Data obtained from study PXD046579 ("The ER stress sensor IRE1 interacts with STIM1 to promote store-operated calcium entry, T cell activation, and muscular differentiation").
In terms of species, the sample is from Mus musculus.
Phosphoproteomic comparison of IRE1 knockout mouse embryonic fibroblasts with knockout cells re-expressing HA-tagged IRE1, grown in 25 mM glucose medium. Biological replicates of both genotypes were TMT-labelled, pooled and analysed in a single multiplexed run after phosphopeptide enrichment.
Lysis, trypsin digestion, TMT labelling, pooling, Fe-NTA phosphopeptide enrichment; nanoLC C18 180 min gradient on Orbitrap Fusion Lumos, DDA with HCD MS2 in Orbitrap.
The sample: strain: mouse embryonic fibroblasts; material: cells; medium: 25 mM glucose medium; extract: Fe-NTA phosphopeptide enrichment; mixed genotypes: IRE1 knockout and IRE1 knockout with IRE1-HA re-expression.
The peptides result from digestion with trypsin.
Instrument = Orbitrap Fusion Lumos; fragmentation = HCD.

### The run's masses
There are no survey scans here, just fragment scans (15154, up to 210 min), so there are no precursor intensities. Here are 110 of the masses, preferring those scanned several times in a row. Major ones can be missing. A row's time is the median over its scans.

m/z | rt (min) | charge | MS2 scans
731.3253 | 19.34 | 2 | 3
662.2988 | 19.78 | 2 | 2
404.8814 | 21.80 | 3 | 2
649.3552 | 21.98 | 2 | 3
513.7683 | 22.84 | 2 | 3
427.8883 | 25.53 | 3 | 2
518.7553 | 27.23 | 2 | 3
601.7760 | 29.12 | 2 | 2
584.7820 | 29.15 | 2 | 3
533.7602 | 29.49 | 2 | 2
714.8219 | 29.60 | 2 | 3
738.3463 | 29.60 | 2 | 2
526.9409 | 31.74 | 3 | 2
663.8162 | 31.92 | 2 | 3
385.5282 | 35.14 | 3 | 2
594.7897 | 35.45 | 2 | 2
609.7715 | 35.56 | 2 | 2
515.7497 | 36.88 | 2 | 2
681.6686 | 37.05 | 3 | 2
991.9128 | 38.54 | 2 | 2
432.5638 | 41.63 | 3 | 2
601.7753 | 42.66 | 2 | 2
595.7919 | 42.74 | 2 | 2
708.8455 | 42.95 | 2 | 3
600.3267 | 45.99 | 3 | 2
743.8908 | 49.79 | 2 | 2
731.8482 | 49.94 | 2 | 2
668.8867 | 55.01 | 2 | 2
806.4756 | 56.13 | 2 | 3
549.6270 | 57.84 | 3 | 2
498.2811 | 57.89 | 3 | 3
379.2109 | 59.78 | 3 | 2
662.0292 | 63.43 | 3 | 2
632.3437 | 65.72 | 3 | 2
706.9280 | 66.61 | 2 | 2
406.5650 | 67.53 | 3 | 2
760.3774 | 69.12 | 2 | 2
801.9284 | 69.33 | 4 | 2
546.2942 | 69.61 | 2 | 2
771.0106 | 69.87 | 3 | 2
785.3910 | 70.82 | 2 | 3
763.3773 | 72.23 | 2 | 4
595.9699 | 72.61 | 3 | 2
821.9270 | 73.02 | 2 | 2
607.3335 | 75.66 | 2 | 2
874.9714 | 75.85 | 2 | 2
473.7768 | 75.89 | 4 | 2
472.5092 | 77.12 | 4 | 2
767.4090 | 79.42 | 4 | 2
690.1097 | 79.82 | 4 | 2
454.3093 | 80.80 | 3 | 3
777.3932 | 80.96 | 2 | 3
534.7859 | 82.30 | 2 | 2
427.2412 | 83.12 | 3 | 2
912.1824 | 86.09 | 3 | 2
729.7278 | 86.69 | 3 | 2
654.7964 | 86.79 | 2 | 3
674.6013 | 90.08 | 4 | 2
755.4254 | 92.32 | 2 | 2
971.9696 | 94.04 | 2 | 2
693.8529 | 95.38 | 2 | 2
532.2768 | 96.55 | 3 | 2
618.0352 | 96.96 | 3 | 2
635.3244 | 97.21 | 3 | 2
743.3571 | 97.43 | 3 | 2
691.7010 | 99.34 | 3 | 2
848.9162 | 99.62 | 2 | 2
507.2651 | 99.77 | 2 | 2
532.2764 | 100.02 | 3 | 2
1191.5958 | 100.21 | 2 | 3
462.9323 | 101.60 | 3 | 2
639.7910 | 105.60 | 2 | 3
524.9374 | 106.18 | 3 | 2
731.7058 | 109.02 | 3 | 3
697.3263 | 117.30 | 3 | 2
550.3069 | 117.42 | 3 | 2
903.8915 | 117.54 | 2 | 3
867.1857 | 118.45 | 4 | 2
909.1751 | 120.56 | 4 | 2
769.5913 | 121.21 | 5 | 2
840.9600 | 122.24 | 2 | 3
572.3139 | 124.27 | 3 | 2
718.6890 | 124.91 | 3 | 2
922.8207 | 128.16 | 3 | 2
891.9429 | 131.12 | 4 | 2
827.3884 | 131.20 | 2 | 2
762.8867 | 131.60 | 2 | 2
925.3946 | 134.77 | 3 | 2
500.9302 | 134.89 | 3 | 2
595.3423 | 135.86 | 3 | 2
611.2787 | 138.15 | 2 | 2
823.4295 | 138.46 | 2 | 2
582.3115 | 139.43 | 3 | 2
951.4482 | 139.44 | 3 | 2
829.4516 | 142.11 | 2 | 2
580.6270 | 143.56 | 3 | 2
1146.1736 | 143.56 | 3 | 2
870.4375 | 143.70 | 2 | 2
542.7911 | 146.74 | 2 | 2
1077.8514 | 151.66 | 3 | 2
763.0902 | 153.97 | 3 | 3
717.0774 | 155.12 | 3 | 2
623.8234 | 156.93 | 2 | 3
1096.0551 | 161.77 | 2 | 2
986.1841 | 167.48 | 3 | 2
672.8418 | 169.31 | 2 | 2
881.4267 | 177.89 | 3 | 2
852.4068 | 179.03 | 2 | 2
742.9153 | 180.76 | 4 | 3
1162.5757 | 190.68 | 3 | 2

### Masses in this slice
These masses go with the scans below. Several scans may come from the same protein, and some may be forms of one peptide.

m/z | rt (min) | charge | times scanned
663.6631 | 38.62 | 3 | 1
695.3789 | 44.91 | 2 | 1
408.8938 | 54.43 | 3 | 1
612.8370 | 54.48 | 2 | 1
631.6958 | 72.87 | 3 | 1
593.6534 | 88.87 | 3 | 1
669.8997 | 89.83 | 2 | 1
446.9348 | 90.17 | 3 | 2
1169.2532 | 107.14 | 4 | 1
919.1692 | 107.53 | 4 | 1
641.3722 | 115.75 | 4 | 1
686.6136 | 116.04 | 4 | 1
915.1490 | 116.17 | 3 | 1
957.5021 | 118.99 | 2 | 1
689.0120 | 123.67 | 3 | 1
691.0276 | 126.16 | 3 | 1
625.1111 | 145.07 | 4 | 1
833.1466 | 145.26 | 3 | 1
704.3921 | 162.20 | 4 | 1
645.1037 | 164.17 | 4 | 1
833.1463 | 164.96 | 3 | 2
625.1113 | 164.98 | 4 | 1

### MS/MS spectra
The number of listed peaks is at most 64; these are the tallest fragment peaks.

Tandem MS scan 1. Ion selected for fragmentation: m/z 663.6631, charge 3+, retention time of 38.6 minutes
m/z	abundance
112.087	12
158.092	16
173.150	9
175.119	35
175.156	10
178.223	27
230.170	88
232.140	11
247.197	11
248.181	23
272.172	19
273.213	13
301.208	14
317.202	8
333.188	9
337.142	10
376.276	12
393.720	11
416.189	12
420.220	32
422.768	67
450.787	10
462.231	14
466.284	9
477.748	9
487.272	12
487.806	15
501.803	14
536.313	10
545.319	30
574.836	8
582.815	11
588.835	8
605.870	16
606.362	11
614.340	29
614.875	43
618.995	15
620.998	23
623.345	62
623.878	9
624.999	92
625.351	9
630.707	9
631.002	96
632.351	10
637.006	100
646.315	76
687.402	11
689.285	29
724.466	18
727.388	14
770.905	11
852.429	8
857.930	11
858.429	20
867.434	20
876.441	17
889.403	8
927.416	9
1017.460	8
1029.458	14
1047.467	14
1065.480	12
Best match: (tmt)-AAK(tmt)DSASSS(ph)PESASR
Probability correct: 95%
Protein: Transcription cofactor vestigial-like protein 4 (Vgll4, Q80V24)
Peak assignments: precursor-H3PO4^3 (631.00), whole tag (230.17), y6 (646.32), b4^2 (422.77), b9-H3PO4^2 (623.35), y1 (175.12), y4 (420.22), b7^2 (545.32), y1-NH3 (158.09), y11-H3PO4 (1047.47), b6^2 (501.80), b1 (301.21), a1 (273.21), imm R-NH3 (112.09), b7-H2O^2 (536.31), b5^2 (466.28), y3 (333.19), b8^2 (588.84), y9-H3PO4 (889.40)

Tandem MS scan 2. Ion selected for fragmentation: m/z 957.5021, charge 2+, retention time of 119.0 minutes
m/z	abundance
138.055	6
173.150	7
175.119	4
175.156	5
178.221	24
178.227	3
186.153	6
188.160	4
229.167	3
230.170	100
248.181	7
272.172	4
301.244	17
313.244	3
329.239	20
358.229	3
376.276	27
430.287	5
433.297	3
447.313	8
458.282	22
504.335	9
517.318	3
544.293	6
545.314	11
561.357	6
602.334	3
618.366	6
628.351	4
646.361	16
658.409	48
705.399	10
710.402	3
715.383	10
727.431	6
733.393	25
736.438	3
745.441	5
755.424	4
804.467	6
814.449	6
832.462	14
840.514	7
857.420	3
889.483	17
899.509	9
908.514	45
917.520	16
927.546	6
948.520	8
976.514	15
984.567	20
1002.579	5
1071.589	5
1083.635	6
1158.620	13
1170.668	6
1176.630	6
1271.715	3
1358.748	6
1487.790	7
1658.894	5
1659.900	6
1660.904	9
Best match: (tmt)-VESTSVGSIS(ph)PGGAK(tmt)
Probability correct: 98%
Protein: Band 4.1-like protein 3 (Epb41l3, Q9WV92)
Peak assignments: whole tag (230.17), y5 (658.41), precursor-H3PO4^2 (908.51), y1 (376.28), b5 (733.39), b2 (458.28), y9-H3PO4 (984.57), b1 (329.24), a1 (301.24), b7 (889.48), b4 (646.36), b8 (976.51), b6 (832.46), b10-H3PO4 (1158.62), b3 (545.31), b5-H2O (715.38), a5 (705.40), y3 (504.34), y2 (447.31), a8 (948.52), y7-H3PO4 (840.51), y14-H3PO4 (1487.79), y11-H3PO4 (1170.67), a6 (804.47), y4 (561.36), y6-H3PO4 (727.43), y13-H3PO4 (1358.75), a4 (618.37), b6-H2O (814.45), y10-H3PO4 (1083.64), y8-H3PO4 (927.55), a2 (430.29), b9-H2O (1071.59), b4-H2O (628.35), a3 (517.32), y12-H3PO4 (1271.72)

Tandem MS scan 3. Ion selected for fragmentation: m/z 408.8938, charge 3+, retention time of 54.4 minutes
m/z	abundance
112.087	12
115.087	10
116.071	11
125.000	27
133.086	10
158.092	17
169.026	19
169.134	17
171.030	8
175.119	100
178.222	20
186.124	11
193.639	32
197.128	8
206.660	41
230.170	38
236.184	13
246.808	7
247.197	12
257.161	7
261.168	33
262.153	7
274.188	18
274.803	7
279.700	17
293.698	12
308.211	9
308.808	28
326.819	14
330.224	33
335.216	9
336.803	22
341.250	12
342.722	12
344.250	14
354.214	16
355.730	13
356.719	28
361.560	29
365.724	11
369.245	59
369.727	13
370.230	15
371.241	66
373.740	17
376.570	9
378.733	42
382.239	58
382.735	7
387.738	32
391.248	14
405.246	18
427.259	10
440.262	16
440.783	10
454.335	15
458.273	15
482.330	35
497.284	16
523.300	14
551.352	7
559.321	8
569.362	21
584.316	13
Best match: (tmt)-RLS(ph)TSPVR
Probability correct: 50%
Not ruled out: (tmt)-RLST(ph)SPVR (prob. 40%); (tmt)-RLSTS(ph)PVR (prob. 10%)
Localization is not certain.
Protein: Band 4.1-like protein 3 (Epb41l3, Q9WV92)
Peak assignments for the leading candidate: y1 (175.12), y3 (371.24), b5-H3PO4^2 (378.73), whole tag (230.17), b2-NH3 (482.33), b1^2 (193.64), y2 (274.19), y1-NH3 (158.09), y4-H2O (440.26), y3-NH3 (354.21), y4 (458.27), imm R-NH3 (112.09), y3^2 (186.12), b6-H3PO4^2 (427.26), b4-H3PO4^2 (335.22), y5 (559.32), y2-NH3 (257.16)

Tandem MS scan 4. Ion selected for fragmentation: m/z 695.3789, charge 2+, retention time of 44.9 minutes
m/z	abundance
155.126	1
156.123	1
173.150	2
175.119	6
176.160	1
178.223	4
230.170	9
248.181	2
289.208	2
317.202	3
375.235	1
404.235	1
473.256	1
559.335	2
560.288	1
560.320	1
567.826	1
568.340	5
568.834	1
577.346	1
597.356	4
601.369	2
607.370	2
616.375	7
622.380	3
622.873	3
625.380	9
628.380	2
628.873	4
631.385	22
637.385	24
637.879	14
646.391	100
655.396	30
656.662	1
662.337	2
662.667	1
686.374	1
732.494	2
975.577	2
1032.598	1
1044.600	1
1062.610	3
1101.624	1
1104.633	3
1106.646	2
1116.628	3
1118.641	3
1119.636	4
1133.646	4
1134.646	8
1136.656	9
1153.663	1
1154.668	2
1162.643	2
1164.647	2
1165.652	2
Best match: (tmt)-SSS(ph)SK(tmt)LSR
Probability correct: 60%
Not ruled out: (tmt)-SSSS(ph)K(tmt)LSR (prob. 35%)
Localization is not certain.
Protein: Band 4.1-like protein 3 (Epb41l3, Q9WV92)
Peak assignments for the leading candidate: precursor-H3PO4^2 (646.39), whole tag (230.17), y1 (175.12), b1 (317.20), a1 (289.21), y4 (732.49), b7-H3PO4^2 (559.34), y7-H3PO4 (975.58), b3-H3PO4 (473.26), b2 (404.24), b4-H3PO4 (560.29), precursor-H2O^2 (686.37), y3 (375.24)

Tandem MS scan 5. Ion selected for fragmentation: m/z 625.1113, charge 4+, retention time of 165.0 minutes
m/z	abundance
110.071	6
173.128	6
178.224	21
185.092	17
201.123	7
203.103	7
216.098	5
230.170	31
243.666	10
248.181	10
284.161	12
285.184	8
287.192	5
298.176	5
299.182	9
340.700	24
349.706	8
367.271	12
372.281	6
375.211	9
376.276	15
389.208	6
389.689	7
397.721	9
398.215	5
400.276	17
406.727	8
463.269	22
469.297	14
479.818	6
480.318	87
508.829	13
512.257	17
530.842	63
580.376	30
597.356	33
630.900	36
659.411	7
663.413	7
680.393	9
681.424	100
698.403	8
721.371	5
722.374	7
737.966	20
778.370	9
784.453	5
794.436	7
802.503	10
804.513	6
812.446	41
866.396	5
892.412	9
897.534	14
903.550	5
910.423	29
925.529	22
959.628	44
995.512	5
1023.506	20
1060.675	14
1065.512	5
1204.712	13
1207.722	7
Best match: (tmt)-GIS(ph)QTNLITTVTPEK(tmt)K(tmt)
Probability correct: 99%
Protein: Band 4.1-like protein 3 (Epb41l3, Q9WV92)
Peak assignments: y8^2 (681.42), y4^2 (480.32), y5^2 (530.84), y4 (959.63), b6-H3PO4 (812.45), y7^2 (630.90), b4-H3PO4 (597.36), whole tag (230.17), y6^2 (580.38), b6 (910.42), b7-H3PO4 (925.53), b7 (1023.51), y9^2 (737.97), internal-TT-H2O (185.09), b2 (400.28), y1 (376.28), b3-H3PO4 (469.30), y5 (1060.68), y2^2 (367.27), b6-H2O (892.41), b5-H2O (778.37), b5-H3PO4 (698.40), internal-TT (203.10), internal-TV (201.12), a2 (372.28), internal-TV-CO (173.13), internal-TN (216.10), b1 (287.19), a7 (995.51), internal-VTP (298.18)

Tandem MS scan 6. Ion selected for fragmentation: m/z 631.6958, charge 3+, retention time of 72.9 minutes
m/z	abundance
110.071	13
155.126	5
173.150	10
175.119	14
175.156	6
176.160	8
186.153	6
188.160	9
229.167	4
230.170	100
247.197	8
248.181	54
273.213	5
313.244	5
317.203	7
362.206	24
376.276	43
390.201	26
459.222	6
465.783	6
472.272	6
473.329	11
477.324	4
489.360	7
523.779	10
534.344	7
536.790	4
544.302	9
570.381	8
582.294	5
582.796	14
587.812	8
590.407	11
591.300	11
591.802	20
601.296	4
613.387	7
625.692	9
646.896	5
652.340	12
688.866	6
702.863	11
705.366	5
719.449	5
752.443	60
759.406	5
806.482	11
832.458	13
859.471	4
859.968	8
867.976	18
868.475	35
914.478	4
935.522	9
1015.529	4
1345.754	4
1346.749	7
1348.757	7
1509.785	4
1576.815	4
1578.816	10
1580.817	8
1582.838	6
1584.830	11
Best match: (tmt)-C(cam)PNK(tmt)ESETIK(tmt)
Probability correct: 99%
Protein: Integrin beta-1 (Itgb1, P09055)
Peak assignments: whole tag (230.17), y9^2 (752.44), y1 (376.28), b1 (390.20), a1 (362.21), b7^2 (652.34), b8^2 (702.86), y5 (806.48), y3 (590.41), b5^2 (544.30), y6 (935.52), precursor-H2O^3 (625.69), b6^2 (587.81), y2 (489.36), b9^2 (759.41), y7^2 (646.90), y4 (719.45), b3 (601.30), internal-PNK(tmt)ESE (914.48)

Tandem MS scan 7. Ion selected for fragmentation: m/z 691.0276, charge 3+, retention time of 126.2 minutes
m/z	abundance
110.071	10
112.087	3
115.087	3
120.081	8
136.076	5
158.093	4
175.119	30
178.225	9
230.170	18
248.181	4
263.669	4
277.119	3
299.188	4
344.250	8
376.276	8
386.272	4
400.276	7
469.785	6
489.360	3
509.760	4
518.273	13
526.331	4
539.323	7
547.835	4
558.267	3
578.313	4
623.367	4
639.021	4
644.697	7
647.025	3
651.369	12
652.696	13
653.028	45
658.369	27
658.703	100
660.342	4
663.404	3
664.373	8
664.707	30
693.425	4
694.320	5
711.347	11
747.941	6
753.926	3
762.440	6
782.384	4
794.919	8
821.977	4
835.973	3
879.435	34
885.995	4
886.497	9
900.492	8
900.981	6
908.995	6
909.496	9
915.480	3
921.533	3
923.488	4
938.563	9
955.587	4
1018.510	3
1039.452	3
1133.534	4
Best match: (tmt)-RAS(ph)ALIDRPAPYFER
Probability correct: 99%
Protein: Band 4.1-like protein 3 (Epb41l3, Q9WV92)
Peak assignments: y7 (879.44), y1 (175.12), precursor-H3PO4^3 (658.37), whole tag (230.17), y8^2 (518.27), y5 (711.35), b7-H3PO4 (938.56), imm F (120.08), b7-H3PO4^2 (469.79), imm Y (136.08), y5-NH3 (694.32), b3-H3PO4^2 (263.67), y1-NH3 (158.09), b4-H3PO4^2 (299.19), b3-H3PO4 (526.33), y6 (782.38), y9-NH3 (1133.53), b1 (386.27), b8-H3PO4^2 (547.84), imm R-NH3 (112.09)

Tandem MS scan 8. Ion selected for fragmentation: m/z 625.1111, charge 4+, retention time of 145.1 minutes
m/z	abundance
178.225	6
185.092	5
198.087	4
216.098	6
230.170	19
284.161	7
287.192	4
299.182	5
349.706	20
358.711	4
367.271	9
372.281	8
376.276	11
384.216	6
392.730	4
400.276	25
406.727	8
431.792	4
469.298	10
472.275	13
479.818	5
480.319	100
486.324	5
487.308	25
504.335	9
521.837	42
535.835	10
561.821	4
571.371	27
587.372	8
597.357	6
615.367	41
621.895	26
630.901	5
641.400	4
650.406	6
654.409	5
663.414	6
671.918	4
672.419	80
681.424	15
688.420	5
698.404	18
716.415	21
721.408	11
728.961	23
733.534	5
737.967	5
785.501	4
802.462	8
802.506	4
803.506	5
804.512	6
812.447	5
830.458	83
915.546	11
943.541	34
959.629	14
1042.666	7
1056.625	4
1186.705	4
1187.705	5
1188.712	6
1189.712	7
Same precursor as scan 5, but 20 min earlier. A modification may sit on another residue here, which would move the fragments between the two sites. Shared peaks include scan 5's b1, b2, y1, y2^2, y4 and y4^2.
Best match: (tmt)-GISQTNLITTVT(ph)PEK(tmt)K(tmt)
Probability correct: 99%
Protein: Band 4.1-like protein 3 (Epb41l3, Q9WV92)
Peak assignments: y4^2 (480.32), b6 (830.46), y8-H3PO4^2 (672.42), y5-H3PO4^2 (521.84), b4 (615.37), b7 (943.54), y6-H3PO4^2 (571.37), y7-H3PO4^2 (621.90), b3 (487.31), b2 (400.28), y9-H3PO4^2 (728.96), b5 (716.42), whole tag (230.17), b5-H2O (698.40), y4 (959.63), y1 (376.28), y8^2 (721.41), a7 (915.55), b3-H2O (469.30), y2^2 (367.27), a4 (587.37), a6 (802.46), a2 (372.28), y5-H3PO4 (1042.67), internal-SQ (216.10), b4-H2O (597.36), b6-H2O (812.45), y2 (733.53), a5 (688.42), y10-H3PO4^2 (785.50), b1 (287.19), internal-SQ-H2O (198.09), b8 (1056.63), y5-H2O^2 (561.82), y3^2 (431.79)

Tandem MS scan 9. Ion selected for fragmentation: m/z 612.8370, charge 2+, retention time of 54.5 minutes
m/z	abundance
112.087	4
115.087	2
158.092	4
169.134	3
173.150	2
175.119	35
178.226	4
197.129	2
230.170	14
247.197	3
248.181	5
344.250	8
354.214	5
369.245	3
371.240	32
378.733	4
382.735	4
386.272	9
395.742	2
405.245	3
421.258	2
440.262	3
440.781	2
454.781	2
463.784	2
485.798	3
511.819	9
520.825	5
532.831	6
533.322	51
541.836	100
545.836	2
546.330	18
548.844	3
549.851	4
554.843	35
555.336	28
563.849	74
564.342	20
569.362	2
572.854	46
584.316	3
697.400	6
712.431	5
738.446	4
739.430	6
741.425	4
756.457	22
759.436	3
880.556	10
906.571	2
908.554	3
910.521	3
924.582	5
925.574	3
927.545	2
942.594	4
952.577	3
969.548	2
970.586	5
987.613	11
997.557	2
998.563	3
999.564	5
Best match: (tmt)-RLSTS(ph)PVR
Probability correct: 95%
Protein: Band 4.1-like protein 3 (Epb41l3, Q9WV92)
Peak assignments: precursor-H3PO4^2 (563.85), y1 (175.12), y3 (371.24), b5-H3PO4 (756.46), whole tag (230.17), b1 (386.27), y3-NH3 (354.21), y7-H3PO4 (741.43), imm R-NH3 (112.09), b5-H3PO4^2 (378.73), y1-NH3 (158.09), y4-H3PO4 (440.26), b7-H3PO4 (952.58), b3-NH3 (569.36)

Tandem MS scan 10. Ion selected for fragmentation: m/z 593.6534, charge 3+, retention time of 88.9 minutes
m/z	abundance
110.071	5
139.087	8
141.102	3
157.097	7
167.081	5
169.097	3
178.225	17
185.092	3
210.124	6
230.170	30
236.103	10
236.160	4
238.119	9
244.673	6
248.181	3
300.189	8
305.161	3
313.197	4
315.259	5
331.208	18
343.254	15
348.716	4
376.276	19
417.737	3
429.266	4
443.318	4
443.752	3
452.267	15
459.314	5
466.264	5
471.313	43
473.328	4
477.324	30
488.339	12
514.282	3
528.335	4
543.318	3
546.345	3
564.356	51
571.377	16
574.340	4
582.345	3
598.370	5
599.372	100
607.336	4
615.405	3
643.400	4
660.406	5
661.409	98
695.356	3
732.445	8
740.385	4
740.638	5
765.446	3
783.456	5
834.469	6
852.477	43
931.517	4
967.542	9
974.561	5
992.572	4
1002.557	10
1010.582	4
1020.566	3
Best match: (tmt)-AGLQSPPAS(ph)PSTK(tmt)
Probability correct: 70%
Peak assignments: b4 (599.37), y4 (661.41), y3 (564.36), b3 (471.31), y2 (477.32), whole tag (230.17), y1 (376.28), y4^2 (331.21), a4 (571.38), internal-SP-CO (157.10), b6 (783.46), y2-H2O (459.31), internal-SP-H2O (167.08), y4-H2O (643.40), a3 (443.32), internal-SP (185.09), b4-NH3 (582.35), y3-H2O (546.35), internal-PA-CO (141.10), b9-H3PO4 (1020.57), b6-H2O (765.45), internal-PA (169.10)

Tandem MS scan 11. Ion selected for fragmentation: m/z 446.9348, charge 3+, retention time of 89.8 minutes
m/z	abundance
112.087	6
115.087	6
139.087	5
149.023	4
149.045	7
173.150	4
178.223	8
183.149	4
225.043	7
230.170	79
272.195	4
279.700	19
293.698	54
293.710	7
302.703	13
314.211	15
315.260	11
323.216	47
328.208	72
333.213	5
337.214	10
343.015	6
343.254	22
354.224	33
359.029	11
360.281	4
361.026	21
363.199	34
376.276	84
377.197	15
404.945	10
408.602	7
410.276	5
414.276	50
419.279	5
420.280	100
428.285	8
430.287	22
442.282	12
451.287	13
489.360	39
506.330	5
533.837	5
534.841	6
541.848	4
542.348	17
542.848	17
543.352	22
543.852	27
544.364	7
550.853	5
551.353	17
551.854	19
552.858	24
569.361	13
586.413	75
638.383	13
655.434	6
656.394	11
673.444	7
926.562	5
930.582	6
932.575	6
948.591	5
Best match: (tmt)-LSRS(ph)PLK(tmt)
Probability correct: 98%
Protein: Band 4.1-like protein 3 (Epb41l3, Q9WV92)
Peak assignments: y1 (376.28), whole tag (230.17), y3 (586.41), b4-H3PO4^2 (328.21), b3^2 (293.70), precursor-H3PO4^3 (414.28), y2 (489.36), b1 (343.25), b2 (430.29), b4^2 (377.20), b3-NH3 (569.36), a1 (315.26), y3^2 (293.71), imm R-NH3 (112.09), y4-H3PO4 (655.43)

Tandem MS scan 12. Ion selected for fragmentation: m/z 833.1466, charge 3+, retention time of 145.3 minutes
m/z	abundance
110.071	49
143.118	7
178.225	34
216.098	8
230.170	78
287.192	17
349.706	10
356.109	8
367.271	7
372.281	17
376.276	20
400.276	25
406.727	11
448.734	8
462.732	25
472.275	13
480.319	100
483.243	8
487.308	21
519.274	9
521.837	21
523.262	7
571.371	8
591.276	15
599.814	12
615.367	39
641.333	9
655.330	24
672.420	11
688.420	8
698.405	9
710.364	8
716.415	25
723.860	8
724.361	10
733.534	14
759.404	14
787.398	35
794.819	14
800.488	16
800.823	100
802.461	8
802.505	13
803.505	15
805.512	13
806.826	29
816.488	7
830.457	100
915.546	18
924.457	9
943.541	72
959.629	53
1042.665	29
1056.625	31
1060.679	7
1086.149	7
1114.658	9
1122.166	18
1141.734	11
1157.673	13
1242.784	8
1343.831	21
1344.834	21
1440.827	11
Same neutral mass as scan 5, in a different charge state, but 20 min earlier. A modification may sit on another residue here, which would move the fragments between the two sites. The peaks in common include that scan's b1, b2, y1, y2^2, y4 and y4^2.
Best match: (tmt)-GISQTNLITTVT(ph)PEK(tmt)K(tmt)
Probability correct: 99%
Protein: Band 4.1-like protein 3 (Epb41l3, Q9WV92)
Peak assignments: b6 (830.46), y4^2 (480.32), whole tag (230.17), b7 (943.54), y4 (959.63), b4 (615.37), b8 (1056.63), y5-H3PO4 (1042.67), b5 (716.42), b2 (400.28), y5-H3PO4^2 (521.84), b3 (487.31), y8-H3PO4 iso1 (1344.83), y8-H3PO4 (1343.83), y1 (376.28), a7 (915.55), a2 (372.28), b1 (287.19), precursor-H3PO4^3 (800.49), y2 (733.53), b9 (1157.67), b12-H3PO4 (1440.83), y6-H3PO4 (1141.73), y8-H3PO4^2 (672.42), b5-H2O (698.41), y6-H3PO4^2 (571.37), y7-H3PO4 (1242.78), internal-SQ (216.10), a6 (802.46), a5 (688.42), y2^2 (367.27)

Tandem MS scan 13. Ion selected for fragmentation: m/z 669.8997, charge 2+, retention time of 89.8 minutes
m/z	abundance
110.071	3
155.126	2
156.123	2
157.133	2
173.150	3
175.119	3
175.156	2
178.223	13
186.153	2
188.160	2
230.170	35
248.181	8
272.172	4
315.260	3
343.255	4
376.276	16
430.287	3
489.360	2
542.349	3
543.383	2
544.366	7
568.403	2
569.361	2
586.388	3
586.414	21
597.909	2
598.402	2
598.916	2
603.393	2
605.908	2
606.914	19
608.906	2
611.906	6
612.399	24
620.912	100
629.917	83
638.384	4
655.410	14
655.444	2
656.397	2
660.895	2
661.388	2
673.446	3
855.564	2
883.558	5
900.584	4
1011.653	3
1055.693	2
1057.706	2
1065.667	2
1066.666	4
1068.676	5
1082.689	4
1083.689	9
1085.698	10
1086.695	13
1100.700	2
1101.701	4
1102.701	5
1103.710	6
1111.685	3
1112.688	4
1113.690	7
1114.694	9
The same neutral mass as scan 11, in a different charge state and at about the same time. Shared peaks include that scan's b1, b2, y1, y2 and y3.
Best match: (tmt)-LSRS(ph)PLK(tmt)
Probability correct: 98%
Protein: Band 4.1-like protein 3 (Epb41l3, Q9WV92)
Peak assignments: precursor-H3PO4^2 (620.91), whole tag (230.17), y3 (586.41), y1 (376.28), b4-H3PO4 (655.41), b1 (343.26), b2 (430.29), a1 (315.26), b3 (586.39), b3-NH3 (569.36), precursor-H2O^2 (660.90), precursor-NH3^2 (661.39), y2 (489.36), y3-H2O (568.40)

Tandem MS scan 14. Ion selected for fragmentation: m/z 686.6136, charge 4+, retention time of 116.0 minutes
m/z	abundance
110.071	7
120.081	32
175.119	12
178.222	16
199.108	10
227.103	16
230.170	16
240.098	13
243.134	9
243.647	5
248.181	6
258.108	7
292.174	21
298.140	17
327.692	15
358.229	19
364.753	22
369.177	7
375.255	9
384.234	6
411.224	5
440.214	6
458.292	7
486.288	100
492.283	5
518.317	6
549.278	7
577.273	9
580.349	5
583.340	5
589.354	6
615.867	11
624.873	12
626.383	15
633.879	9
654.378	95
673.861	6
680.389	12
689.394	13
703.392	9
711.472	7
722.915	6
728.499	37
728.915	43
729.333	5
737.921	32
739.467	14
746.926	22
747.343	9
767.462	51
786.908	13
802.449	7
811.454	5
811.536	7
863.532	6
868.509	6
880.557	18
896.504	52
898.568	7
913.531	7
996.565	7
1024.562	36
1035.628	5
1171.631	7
Best match: (tmt)-QQPALEQFPEAAAHST(ph)PVK(tmt)R
Probability correct: 90%
Not ruled out: (tmt)-QQPALEQFPEAAAHS(ph)TPVK(tmt)R (prob. 5%)
Localization is not certain.
Protein: Band 4.1-like protein 3 (Epb41l3, Q9WV92)
Peak assignments for the leading candidate: b2 (486.29), b4 (654.38), b6 (896.50), b5 (767.46), y4 (728.50), b7 (1024.56), y12-H3PO4^2 (737.92), imm F (120.08), y4^2 (364.75), b1 (358.23), internal-PEA (298.14), whole tag (230.17), internal-PE (227.10), a4 (626.38), a5 (739.47), y11-H3PO4^2 (689.39), y12^2 (786.91), internal-EQ-H2O (240.10), y10-H3PO4^2 (624.87), y1 (175.12), internal-PE-CO (199.11), internal-PEAAAH (577.27), internal-LE (243.13), y5-H3PO4 (811.54), internal-PEAA (369.18), a7 (996.57), a2 (458.29), y4-NH3 (711.47), internal-EQ (258.11), imm H (110.07), b8 (1171.63), y6-H3PO4 (898.57), y10^2 (673.86), internal-PEAAA (440.21), a6 (868.51), y7-H3PO4^2 (518.32), y9-H3PO4^2 (589.35), b3 (583.34), y13-H3PO4^2 (811.45), internal-PALE (411.22), y7-H3PO4 (1035.63)

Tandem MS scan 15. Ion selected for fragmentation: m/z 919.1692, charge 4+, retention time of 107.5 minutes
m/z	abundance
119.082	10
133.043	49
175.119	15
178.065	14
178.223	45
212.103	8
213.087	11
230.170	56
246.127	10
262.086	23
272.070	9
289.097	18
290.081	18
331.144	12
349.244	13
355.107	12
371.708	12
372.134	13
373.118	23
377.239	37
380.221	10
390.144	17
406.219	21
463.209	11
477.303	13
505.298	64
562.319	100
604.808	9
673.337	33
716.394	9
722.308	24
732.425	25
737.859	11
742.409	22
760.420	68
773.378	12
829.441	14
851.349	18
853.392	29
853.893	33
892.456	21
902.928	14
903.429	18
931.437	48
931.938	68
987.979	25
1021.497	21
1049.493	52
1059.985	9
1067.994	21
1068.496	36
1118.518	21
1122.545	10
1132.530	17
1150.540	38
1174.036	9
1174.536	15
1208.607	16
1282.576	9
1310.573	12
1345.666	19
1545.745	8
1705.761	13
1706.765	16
Best match: (tmt)-FQGPTC(cam)ETC(cam)QTC(cam)LGVC(cam)AEHK(tmt)EC(cam)VQC(cam)R
Probability correct: 99%
Protein: Integrin beta-1 (Itgb1, P09055)
Peak assignments: b3 (562.32), b5 (760.42), y13^2 iso1 (931.94), b2 (505.30), whole tag (230.17), b7 (1049.49), imm C(cam) (133.04), y13^2 (931.44), b8 (1150.54), b1 (377.24), y15^2 iso1 (1068.50), y11^2 iso1 (853.89), y8^2 (673.34), y11^2 (853.39), a5 (732.43), y14^2 (987.98), y5 (722.31), internal-TC(cam) (262.09), b5-H2O (742.41), a7 (1021.50), y15^2 (1067.99), y16^2 (1118.52), y8 (1345.67), b6-NH3 (903.43), internal-C(cam)E (290.08), internal-C(cam)Q (289.10), y6 (851.35), b8-H2O (1132.53), internal-TC(cam)Q (390.14), y7 (1208.61), y17-NH3^2 iso1 (1174.54), y1 (175.12), y12^2 (902.93), internal-TC(cam)Q-H2O (372.13), a1 (349.24), a2 (477.30), b9 (1310.57), internal-C(cam)LG (331.14), y10^2 (773.38), y9^2 (737.86), y3 (463.21), a8 (1122.55), internal-C(cam)E-H2O (272.07), y7^2 (604.81), a9 (1282.58), y17-NH3^2 (1174.04), y10 (1545.75)

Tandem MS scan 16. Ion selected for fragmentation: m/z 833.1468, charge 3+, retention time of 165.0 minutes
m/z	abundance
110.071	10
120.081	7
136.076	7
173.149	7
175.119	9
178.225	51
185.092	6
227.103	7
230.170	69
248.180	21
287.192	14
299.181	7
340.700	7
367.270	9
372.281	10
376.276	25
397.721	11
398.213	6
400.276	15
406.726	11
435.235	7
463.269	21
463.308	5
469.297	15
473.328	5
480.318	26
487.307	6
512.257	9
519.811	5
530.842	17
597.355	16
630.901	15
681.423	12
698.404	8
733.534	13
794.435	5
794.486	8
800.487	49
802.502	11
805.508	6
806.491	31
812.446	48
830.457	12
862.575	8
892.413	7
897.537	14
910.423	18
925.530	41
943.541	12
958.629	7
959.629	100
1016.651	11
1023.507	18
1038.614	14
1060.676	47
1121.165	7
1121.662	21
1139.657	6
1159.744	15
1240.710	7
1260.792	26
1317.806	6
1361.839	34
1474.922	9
The same precursor as scan 12, but 20 min later. A modification may sit on another residue here, which would move the fragments between the two sites. Shared peaks include scan 12's b1, b2, y1, y2, y2^2, y4 and y4^2.
Best match: (tmt)-GIS(ph)QTNLITTVTPEK(tmt)K(tmt)
Probability correct: 80%
Not ruled out: (tmt)-GISQT(ph)NLITTVTPEK(tmt)K(tmt) (prob. 20%)
Localization is not certain.
Protein: Band 4.1-like protein 3 (Epb41l3, Q9WV92)
Peak assignments for the leading candidate: y4 (959.63), whole tag (230.17), precursor-H3PO4^3 (800.49), b6-H3PO4 (812.45), y5 (1060.68), b7-H3PO4 (925.53), y8 (1361.84), y4^2 (480.32), y7 (1260.79), y1 (376.28), b7 (1023.51), b6 (910.42), y5^2 (530.84), b4-H3PO4 (597.36), y7^2 (630.90), y6 (1159.74), b3-H3PO4 (469.30), b2 (400.28), b1 (287.19), b8-H3PO4 (1038.61), y2 (733.53), y8^2 (681.42), a2 (372.28), y2^2 (367.27), y9 (1474.92), b5-H3PO4 (698.40), y3 (862.58), b10-H3PO4 (1240.71), internal-PE (227.10), b6-H2O (892.41), b9-H3PO4 (1139.66), internal-EK(tmt) (487.31)

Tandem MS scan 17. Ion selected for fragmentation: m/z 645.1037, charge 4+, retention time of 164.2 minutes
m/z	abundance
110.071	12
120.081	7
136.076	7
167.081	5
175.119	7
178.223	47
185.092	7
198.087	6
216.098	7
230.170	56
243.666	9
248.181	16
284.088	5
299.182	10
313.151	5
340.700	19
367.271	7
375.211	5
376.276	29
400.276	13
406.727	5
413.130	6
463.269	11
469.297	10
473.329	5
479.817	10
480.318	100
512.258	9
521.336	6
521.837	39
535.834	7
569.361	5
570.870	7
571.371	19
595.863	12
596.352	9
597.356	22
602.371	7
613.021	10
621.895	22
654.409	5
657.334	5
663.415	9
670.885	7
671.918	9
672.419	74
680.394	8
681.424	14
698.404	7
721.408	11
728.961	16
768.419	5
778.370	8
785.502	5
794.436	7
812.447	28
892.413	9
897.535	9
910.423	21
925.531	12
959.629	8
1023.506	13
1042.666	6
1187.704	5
Compared with scan 12, this peptide measures about 79.97 Da heavier. The peaks in common include that scan's b2, y1, y2^2, y4 and y4^2. Moved by the same mass: scan 12's b6 to 910.42, b7 to 1023.51.
Best match: (tmt)-GIS(ph)QTNLITTVT(ph)PEK(tmt)K(tmt)
Probability correct: 99%
Protein: Band 4.1-like protein 3 (Epb41l3, Q9WV92)
Peak assignments: y4^2 (480.32), y8-H3PO4^2 (672.42), whole tag (230.17), y5-H3PO4^2 (521.84), y1 (376.28), b6-H3PO4 (812.45), b4-H3PO4 (597.36), y7-H3PO4^2 (621.90), b6 (910.42), y6-H3PO4^2 (571.37), y9-H3PO4^2 (728.96), b7 (1023.51), b2 (400.28), b7-H3PO4 (925.53), y8^2 (721.41), b3-H3PO4 (469.30), b6-H2O (892.41), y4 (959.63), b5-H2O (778.37), y2^2 (367.27), b5-H3PO4 (698.40), y7^2 (670.89), internal-TN (216.10), y5-H3PO4 (1042.67), internal-TN-H2O (198.09), y10-H3PO4^2 (785.50)

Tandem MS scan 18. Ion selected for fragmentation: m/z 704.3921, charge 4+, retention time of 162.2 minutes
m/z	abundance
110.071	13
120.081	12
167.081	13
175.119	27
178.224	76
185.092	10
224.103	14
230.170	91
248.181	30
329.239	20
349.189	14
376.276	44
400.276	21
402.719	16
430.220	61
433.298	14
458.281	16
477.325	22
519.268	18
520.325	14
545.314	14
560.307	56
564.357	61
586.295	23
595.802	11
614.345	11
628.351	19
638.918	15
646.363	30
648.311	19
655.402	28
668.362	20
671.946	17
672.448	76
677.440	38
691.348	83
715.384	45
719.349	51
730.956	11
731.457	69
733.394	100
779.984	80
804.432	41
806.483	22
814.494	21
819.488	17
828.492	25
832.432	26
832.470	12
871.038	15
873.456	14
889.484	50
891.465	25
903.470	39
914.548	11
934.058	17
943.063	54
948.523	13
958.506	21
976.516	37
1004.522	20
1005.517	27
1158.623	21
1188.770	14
Relative to scan 2, the neutral mass is about 900.55 Da heavier. Shared peaks include that scan's b2, b3, b4, b5, b6, b7, b8 and y1.
Best match: (tmt)-VESTSVGSIS(ph)PGGAK(tmt)LEISTK(tmt)
Probability correct: 99%
Protein: Band 4.1-like protein 3 (Epb41l3, Q9WV92)
Peak assignments: b5 (733.39), whole tag (230.17), y11^2 (779.98), y10^2 (731.46), y3 (564.36), y15-H3PO4^2 (943.06), b7 (889.48), b5-H2O (715.38), y1 (376.28), y4 (677.44), b8 (976.52), b4 (646.36), y2 (477.33), y5 (806.48), y12-H3PO4^2 (814.49), b8-H2O (958.51), b10-H3PO4 (1158.62), b1 (329.24), b4-H2O (628.35), b2 (458.28), y13-H3PO4^2 (871.04), y7^2 (638.92), b3 (545.31), y11^3 (520.33), a8 (948.52), b6 (832.47), y14-H3PO4^2 (914.55)

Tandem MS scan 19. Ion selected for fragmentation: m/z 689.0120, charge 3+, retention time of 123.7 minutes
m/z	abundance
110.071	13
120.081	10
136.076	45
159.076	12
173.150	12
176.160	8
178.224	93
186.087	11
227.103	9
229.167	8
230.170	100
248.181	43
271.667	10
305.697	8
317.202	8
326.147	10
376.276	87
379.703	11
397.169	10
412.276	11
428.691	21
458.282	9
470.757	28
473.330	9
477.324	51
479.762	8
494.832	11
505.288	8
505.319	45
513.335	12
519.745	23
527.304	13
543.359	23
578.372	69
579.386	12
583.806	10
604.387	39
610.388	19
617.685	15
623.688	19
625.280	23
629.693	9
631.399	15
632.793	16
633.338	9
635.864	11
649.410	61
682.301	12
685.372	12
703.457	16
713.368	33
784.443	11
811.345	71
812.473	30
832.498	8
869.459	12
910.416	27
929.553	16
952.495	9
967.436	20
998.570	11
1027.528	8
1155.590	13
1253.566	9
Best match: (tmt)-S(ph)LDGEVGTGQYATTK(tmt)
Probability correct: 99%
Protein: a variant or close relative of Band 4.1-like protein 3 (Epb41l3, Q9WV92)
Peak assignments: whole tag (230.17), y1 (376.28), b5 (811.35), y3 (578.37), y4 (649.41), y2 (477.32), imm Y (136.08), b5-H3PO4 (713.37), y5 (812.47), b6 (910.42), b3 (625.28), b7 (967.44), y4-H2O (631.40), b10-H3PO4 (1155.59), b3-H3PO4 (527.30), internal-GT (159.08), b7-H3PO4 (869.46), b4 (682.30), internal-GQ (186.09), b2-H3PO4 (412.28), b1 (397.17), b10 (1253.57), b9-H3PO4 (1027.53)

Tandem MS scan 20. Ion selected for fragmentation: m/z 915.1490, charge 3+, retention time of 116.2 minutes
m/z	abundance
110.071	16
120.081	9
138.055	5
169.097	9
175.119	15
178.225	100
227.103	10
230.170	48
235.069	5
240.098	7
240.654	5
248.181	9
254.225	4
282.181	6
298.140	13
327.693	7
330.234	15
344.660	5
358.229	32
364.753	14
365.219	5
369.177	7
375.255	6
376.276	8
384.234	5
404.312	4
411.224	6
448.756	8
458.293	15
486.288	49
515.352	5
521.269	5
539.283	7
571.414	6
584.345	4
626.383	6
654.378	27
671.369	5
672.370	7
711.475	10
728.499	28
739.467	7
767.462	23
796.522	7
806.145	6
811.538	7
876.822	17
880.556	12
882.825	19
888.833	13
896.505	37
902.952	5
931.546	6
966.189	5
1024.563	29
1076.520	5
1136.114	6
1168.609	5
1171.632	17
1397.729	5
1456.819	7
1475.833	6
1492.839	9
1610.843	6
Same neutral mass as scan 14, in a different charge state and at about the same time. Recurring here: that scan's b4, b5, b6, b7, b8, y1, y4 and y4^2.
Best match: (tmt)-QQPALEQFPEAAAHST(ph)PVK(tmt)R
Probability correct: 95%
Protein: Band 4.1-like protein 3 (Epb41l3, Q9WV92)
Peak assignments: b2 (486.29), whole tag (230.17), b6 (896.51), b1 (358.23), b7 (1024.56), y4 (728.50), b4 (654.38), b5 (767.46), b8 (1171.63), imm H (110.07), a1 (330.23), a2 (458.29), y1 (175.12), y4^2 (364.75), internal-PEA (298.14), internal-PE (227.10), y4-NH3 (711.48), imm F (120.08), internal-PA (169.10), a5 (739.47), y5-H3PO4 (811.54), internal-PEAA (369.18), internal-PALEQ (539.28), a4 (626.38), internal-PALE (411.22), b13 (1610.84), internal-PAL (282.18), b10 (1397.73), y2-NH3 (515.35)

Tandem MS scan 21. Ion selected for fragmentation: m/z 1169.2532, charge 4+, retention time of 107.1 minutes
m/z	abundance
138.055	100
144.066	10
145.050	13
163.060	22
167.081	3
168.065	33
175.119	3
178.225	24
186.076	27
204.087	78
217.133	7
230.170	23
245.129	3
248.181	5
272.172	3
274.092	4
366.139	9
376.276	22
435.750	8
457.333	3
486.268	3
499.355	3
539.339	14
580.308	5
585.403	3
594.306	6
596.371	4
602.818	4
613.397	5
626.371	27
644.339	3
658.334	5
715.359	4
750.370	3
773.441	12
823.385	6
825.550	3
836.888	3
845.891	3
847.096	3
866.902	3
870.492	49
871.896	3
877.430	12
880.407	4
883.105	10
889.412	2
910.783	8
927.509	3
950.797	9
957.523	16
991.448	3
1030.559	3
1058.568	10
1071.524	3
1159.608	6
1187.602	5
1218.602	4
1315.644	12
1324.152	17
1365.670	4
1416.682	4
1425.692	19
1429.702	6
Best match: (tmt)-LRNPC(cam)TSEQN(HexNAc2Hex10)C(cam)TSPFSYK(tmt)
Probability correct: 90%
Protein: Integrin beta-1 (Itgb1, P09055)
Peak assignments: oxonium HexNAc fragment (138.06), oxonium HexNAc (204.09), oxonium HexNAc-2H2O (168.07), y3 (626.37), oxonium HexNAc-H2O (186.08), whole tag (230.17), y1 (376.28), Y1^2 (1425.69), Y0^2 (1324.15), y6 (957.52), y2 (539.34), y4 (773.44), oxonium HexNAc fragment (144.07), Y0^3 (883.11), b7 (1058.57), oxonium HexHexNAc (366.14), Y1^3 (950.80), internal-PF-CO (217.13), b8^2 (594.31), b10 (1429.70), a8 (1159.61), b8 (1187.60), b9^2 (658.33), b3 (613.40), y8 (1218.60), b10^2 (715.36), b13-H2O^2 (880.41), b3-NH3 (596.37), a3 (585.40), b12-H2O^2 (836.89), b6^2 (486.27), a7 (1030.56), b2 (499.36), internal-PF (245.13), b12^2 (845.89), b13^2 (889.41)

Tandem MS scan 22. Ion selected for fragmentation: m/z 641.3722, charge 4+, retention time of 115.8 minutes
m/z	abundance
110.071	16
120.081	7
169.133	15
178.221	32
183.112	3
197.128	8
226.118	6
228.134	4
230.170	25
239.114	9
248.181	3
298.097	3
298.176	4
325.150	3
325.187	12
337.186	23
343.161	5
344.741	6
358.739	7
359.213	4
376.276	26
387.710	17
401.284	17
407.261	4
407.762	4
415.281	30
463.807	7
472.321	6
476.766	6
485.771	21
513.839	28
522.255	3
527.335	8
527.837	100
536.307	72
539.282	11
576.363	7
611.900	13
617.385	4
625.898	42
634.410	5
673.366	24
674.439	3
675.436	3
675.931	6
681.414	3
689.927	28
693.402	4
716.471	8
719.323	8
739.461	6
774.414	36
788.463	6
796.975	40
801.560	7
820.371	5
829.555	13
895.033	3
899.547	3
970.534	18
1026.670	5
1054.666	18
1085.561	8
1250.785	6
Best match: (tmt)-EK(tmt)LPQPVQVDPVTHC(cam)K(tmt)
Probability correct: 99%
Protein: Integrin beta-1 (Itgb1, P09055)
Peak assignments: b5^2 (527.84), y2 (536.31), b7^2 (625.90), b10^2 (796.98), y4 (774.41), b3^2 (415.28), b8^2 (689.93), y1 (376.28), whole tag (230.17), y3 (673.37), y3^2 (337.19), y6^2 (485.77), b5 (1054.67), y6 (970.53), y4^2 (387.71), imm H (110.07), internal-PV-CO (169.13), b3 (829.56), internal-QPV (325.19), internal-PVQVD (539.28), internal-TH (239.11), b2 (716.47), y7 (1085.56), internal-PV (197.13), a3 (801.56), b6^2 (576.36), b4^2 (463.81), b2^2 (358.74), b10-NH3^2 (788.46), y6-H2O^2 (476.77), internal-PQ (226.12), b7 (1250.79), b9^2 (739.46), a5 (1026.67), internal-QVD (343.16), internal-VQ (228.13), b7-NH3^2 (617.39), b1 (359.21), internal-PVT (298.18), internal-HC(cam) (298.10), b12^2 (895.03), b8-NH3^2 (681.41)

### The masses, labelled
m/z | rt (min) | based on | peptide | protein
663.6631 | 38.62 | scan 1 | (tmt)-AAK(tmt)DSASSS(ph)PESASR | Vgll4
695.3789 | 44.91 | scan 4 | (tmt)-SSS(ph)SK(tmt)LSR (site uncertain) | Epb41l3
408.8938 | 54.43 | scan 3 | (tmt)-RLS(ph)TSPVR (site uncertain) | Epb41l3
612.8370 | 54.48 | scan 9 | (tmt)-RLSTS(ph)PVR | Epb41l3
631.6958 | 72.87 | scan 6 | (tmt)-C(cam)PNK(tmt)ESETIK(tmt) | Itgb1
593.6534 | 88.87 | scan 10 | (tmt)-AGLQSPPAS(ph)PSTK(tmt) (uncertain) | -
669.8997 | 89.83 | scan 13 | (tmt)-LSRS(ph)PLK(tmt) | Epb41l3
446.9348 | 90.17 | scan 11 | (tmt)-LSRS(ph)PLK(tmt) | Epb41l3
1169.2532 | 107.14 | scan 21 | (tmt)-LRNPC(cam)TSEQN(HexNAc2Hex10)C(cam)TSPFSYK(tmt) | Itgb1
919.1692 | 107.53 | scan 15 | (tmt)-FQGPTC(cam)ETC(cam)QTC(cam)LGVC(cam)AEHK(tmt)EC(cam)VQC(cam)R | Itgb1
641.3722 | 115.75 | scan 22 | (tmt)-EK(tmt)LPQPVQVDPVTHC(cam)K(tmt) | Itgb1
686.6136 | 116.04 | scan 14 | (tmt)-QQPALEQFPEAAAHST(ph)PVK(tmt)R (site uncertain) | Epb41l3
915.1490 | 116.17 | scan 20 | (tmt)-QQPALEQFPEAAAHST(ph)PVK(tmt)R | Epb41l3
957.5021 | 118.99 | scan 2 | (tmt)-VESTSVGSIS(ph)PGGAK(tmt) | Epb41l3
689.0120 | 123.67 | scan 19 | (tmt)-S(ph)LDGEVGTGQYATTK(tmt) | a variant or close relative of Epb41l3
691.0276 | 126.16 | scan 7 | (tmt)-RAS(ph)ALIDRPAPYFER | Epb41l3
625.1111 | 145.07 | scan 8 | (tmt)-GISQTNLITTVT(ph)PEK(tmt)K(tmt) | Epb41l3
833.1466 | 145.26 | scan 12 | (tmt)-GISQTNLITTVT(ph)PEK(tmt)K(tmt) | Epb41l3
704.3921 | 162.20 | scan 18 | (tmt)-VESTSVGSIS(ph)PGGAK(tmt)LEISTK(tmt) | Epb41l3
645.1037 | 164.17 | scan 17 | (tmt)-GIS(ph)QTNLITTVT(ph)PEK(tmt)K(tmt) | Epb41l3
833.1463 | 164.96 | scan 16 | (tmt)-GIS(ph)QTNLITTVTPEK(tmt)K(tmt) (site uncertain) | Epb41l3
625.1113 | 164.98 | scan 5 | (tmt)-GIS(ph)QTNLITTVTPEK(tmt)K(tmt) | Epb41l3

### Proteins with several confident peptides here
- Scans 2, 3, 4, 5, 7, 8, 9, 11, 12, 13, 14, 16, 17, 18, 19 and 20: 9 peptides of Band 4.1-like protein 3 (Epb41l3, Q9WV92) or of its close relatives.
- Scans 6, 15, 21 and 22: 4 peptides of Integrin beta-1 (Itgb1, P09055). These scans cover residues 203-220, 435-444, 625-650 and 677-692 of its 798 residues.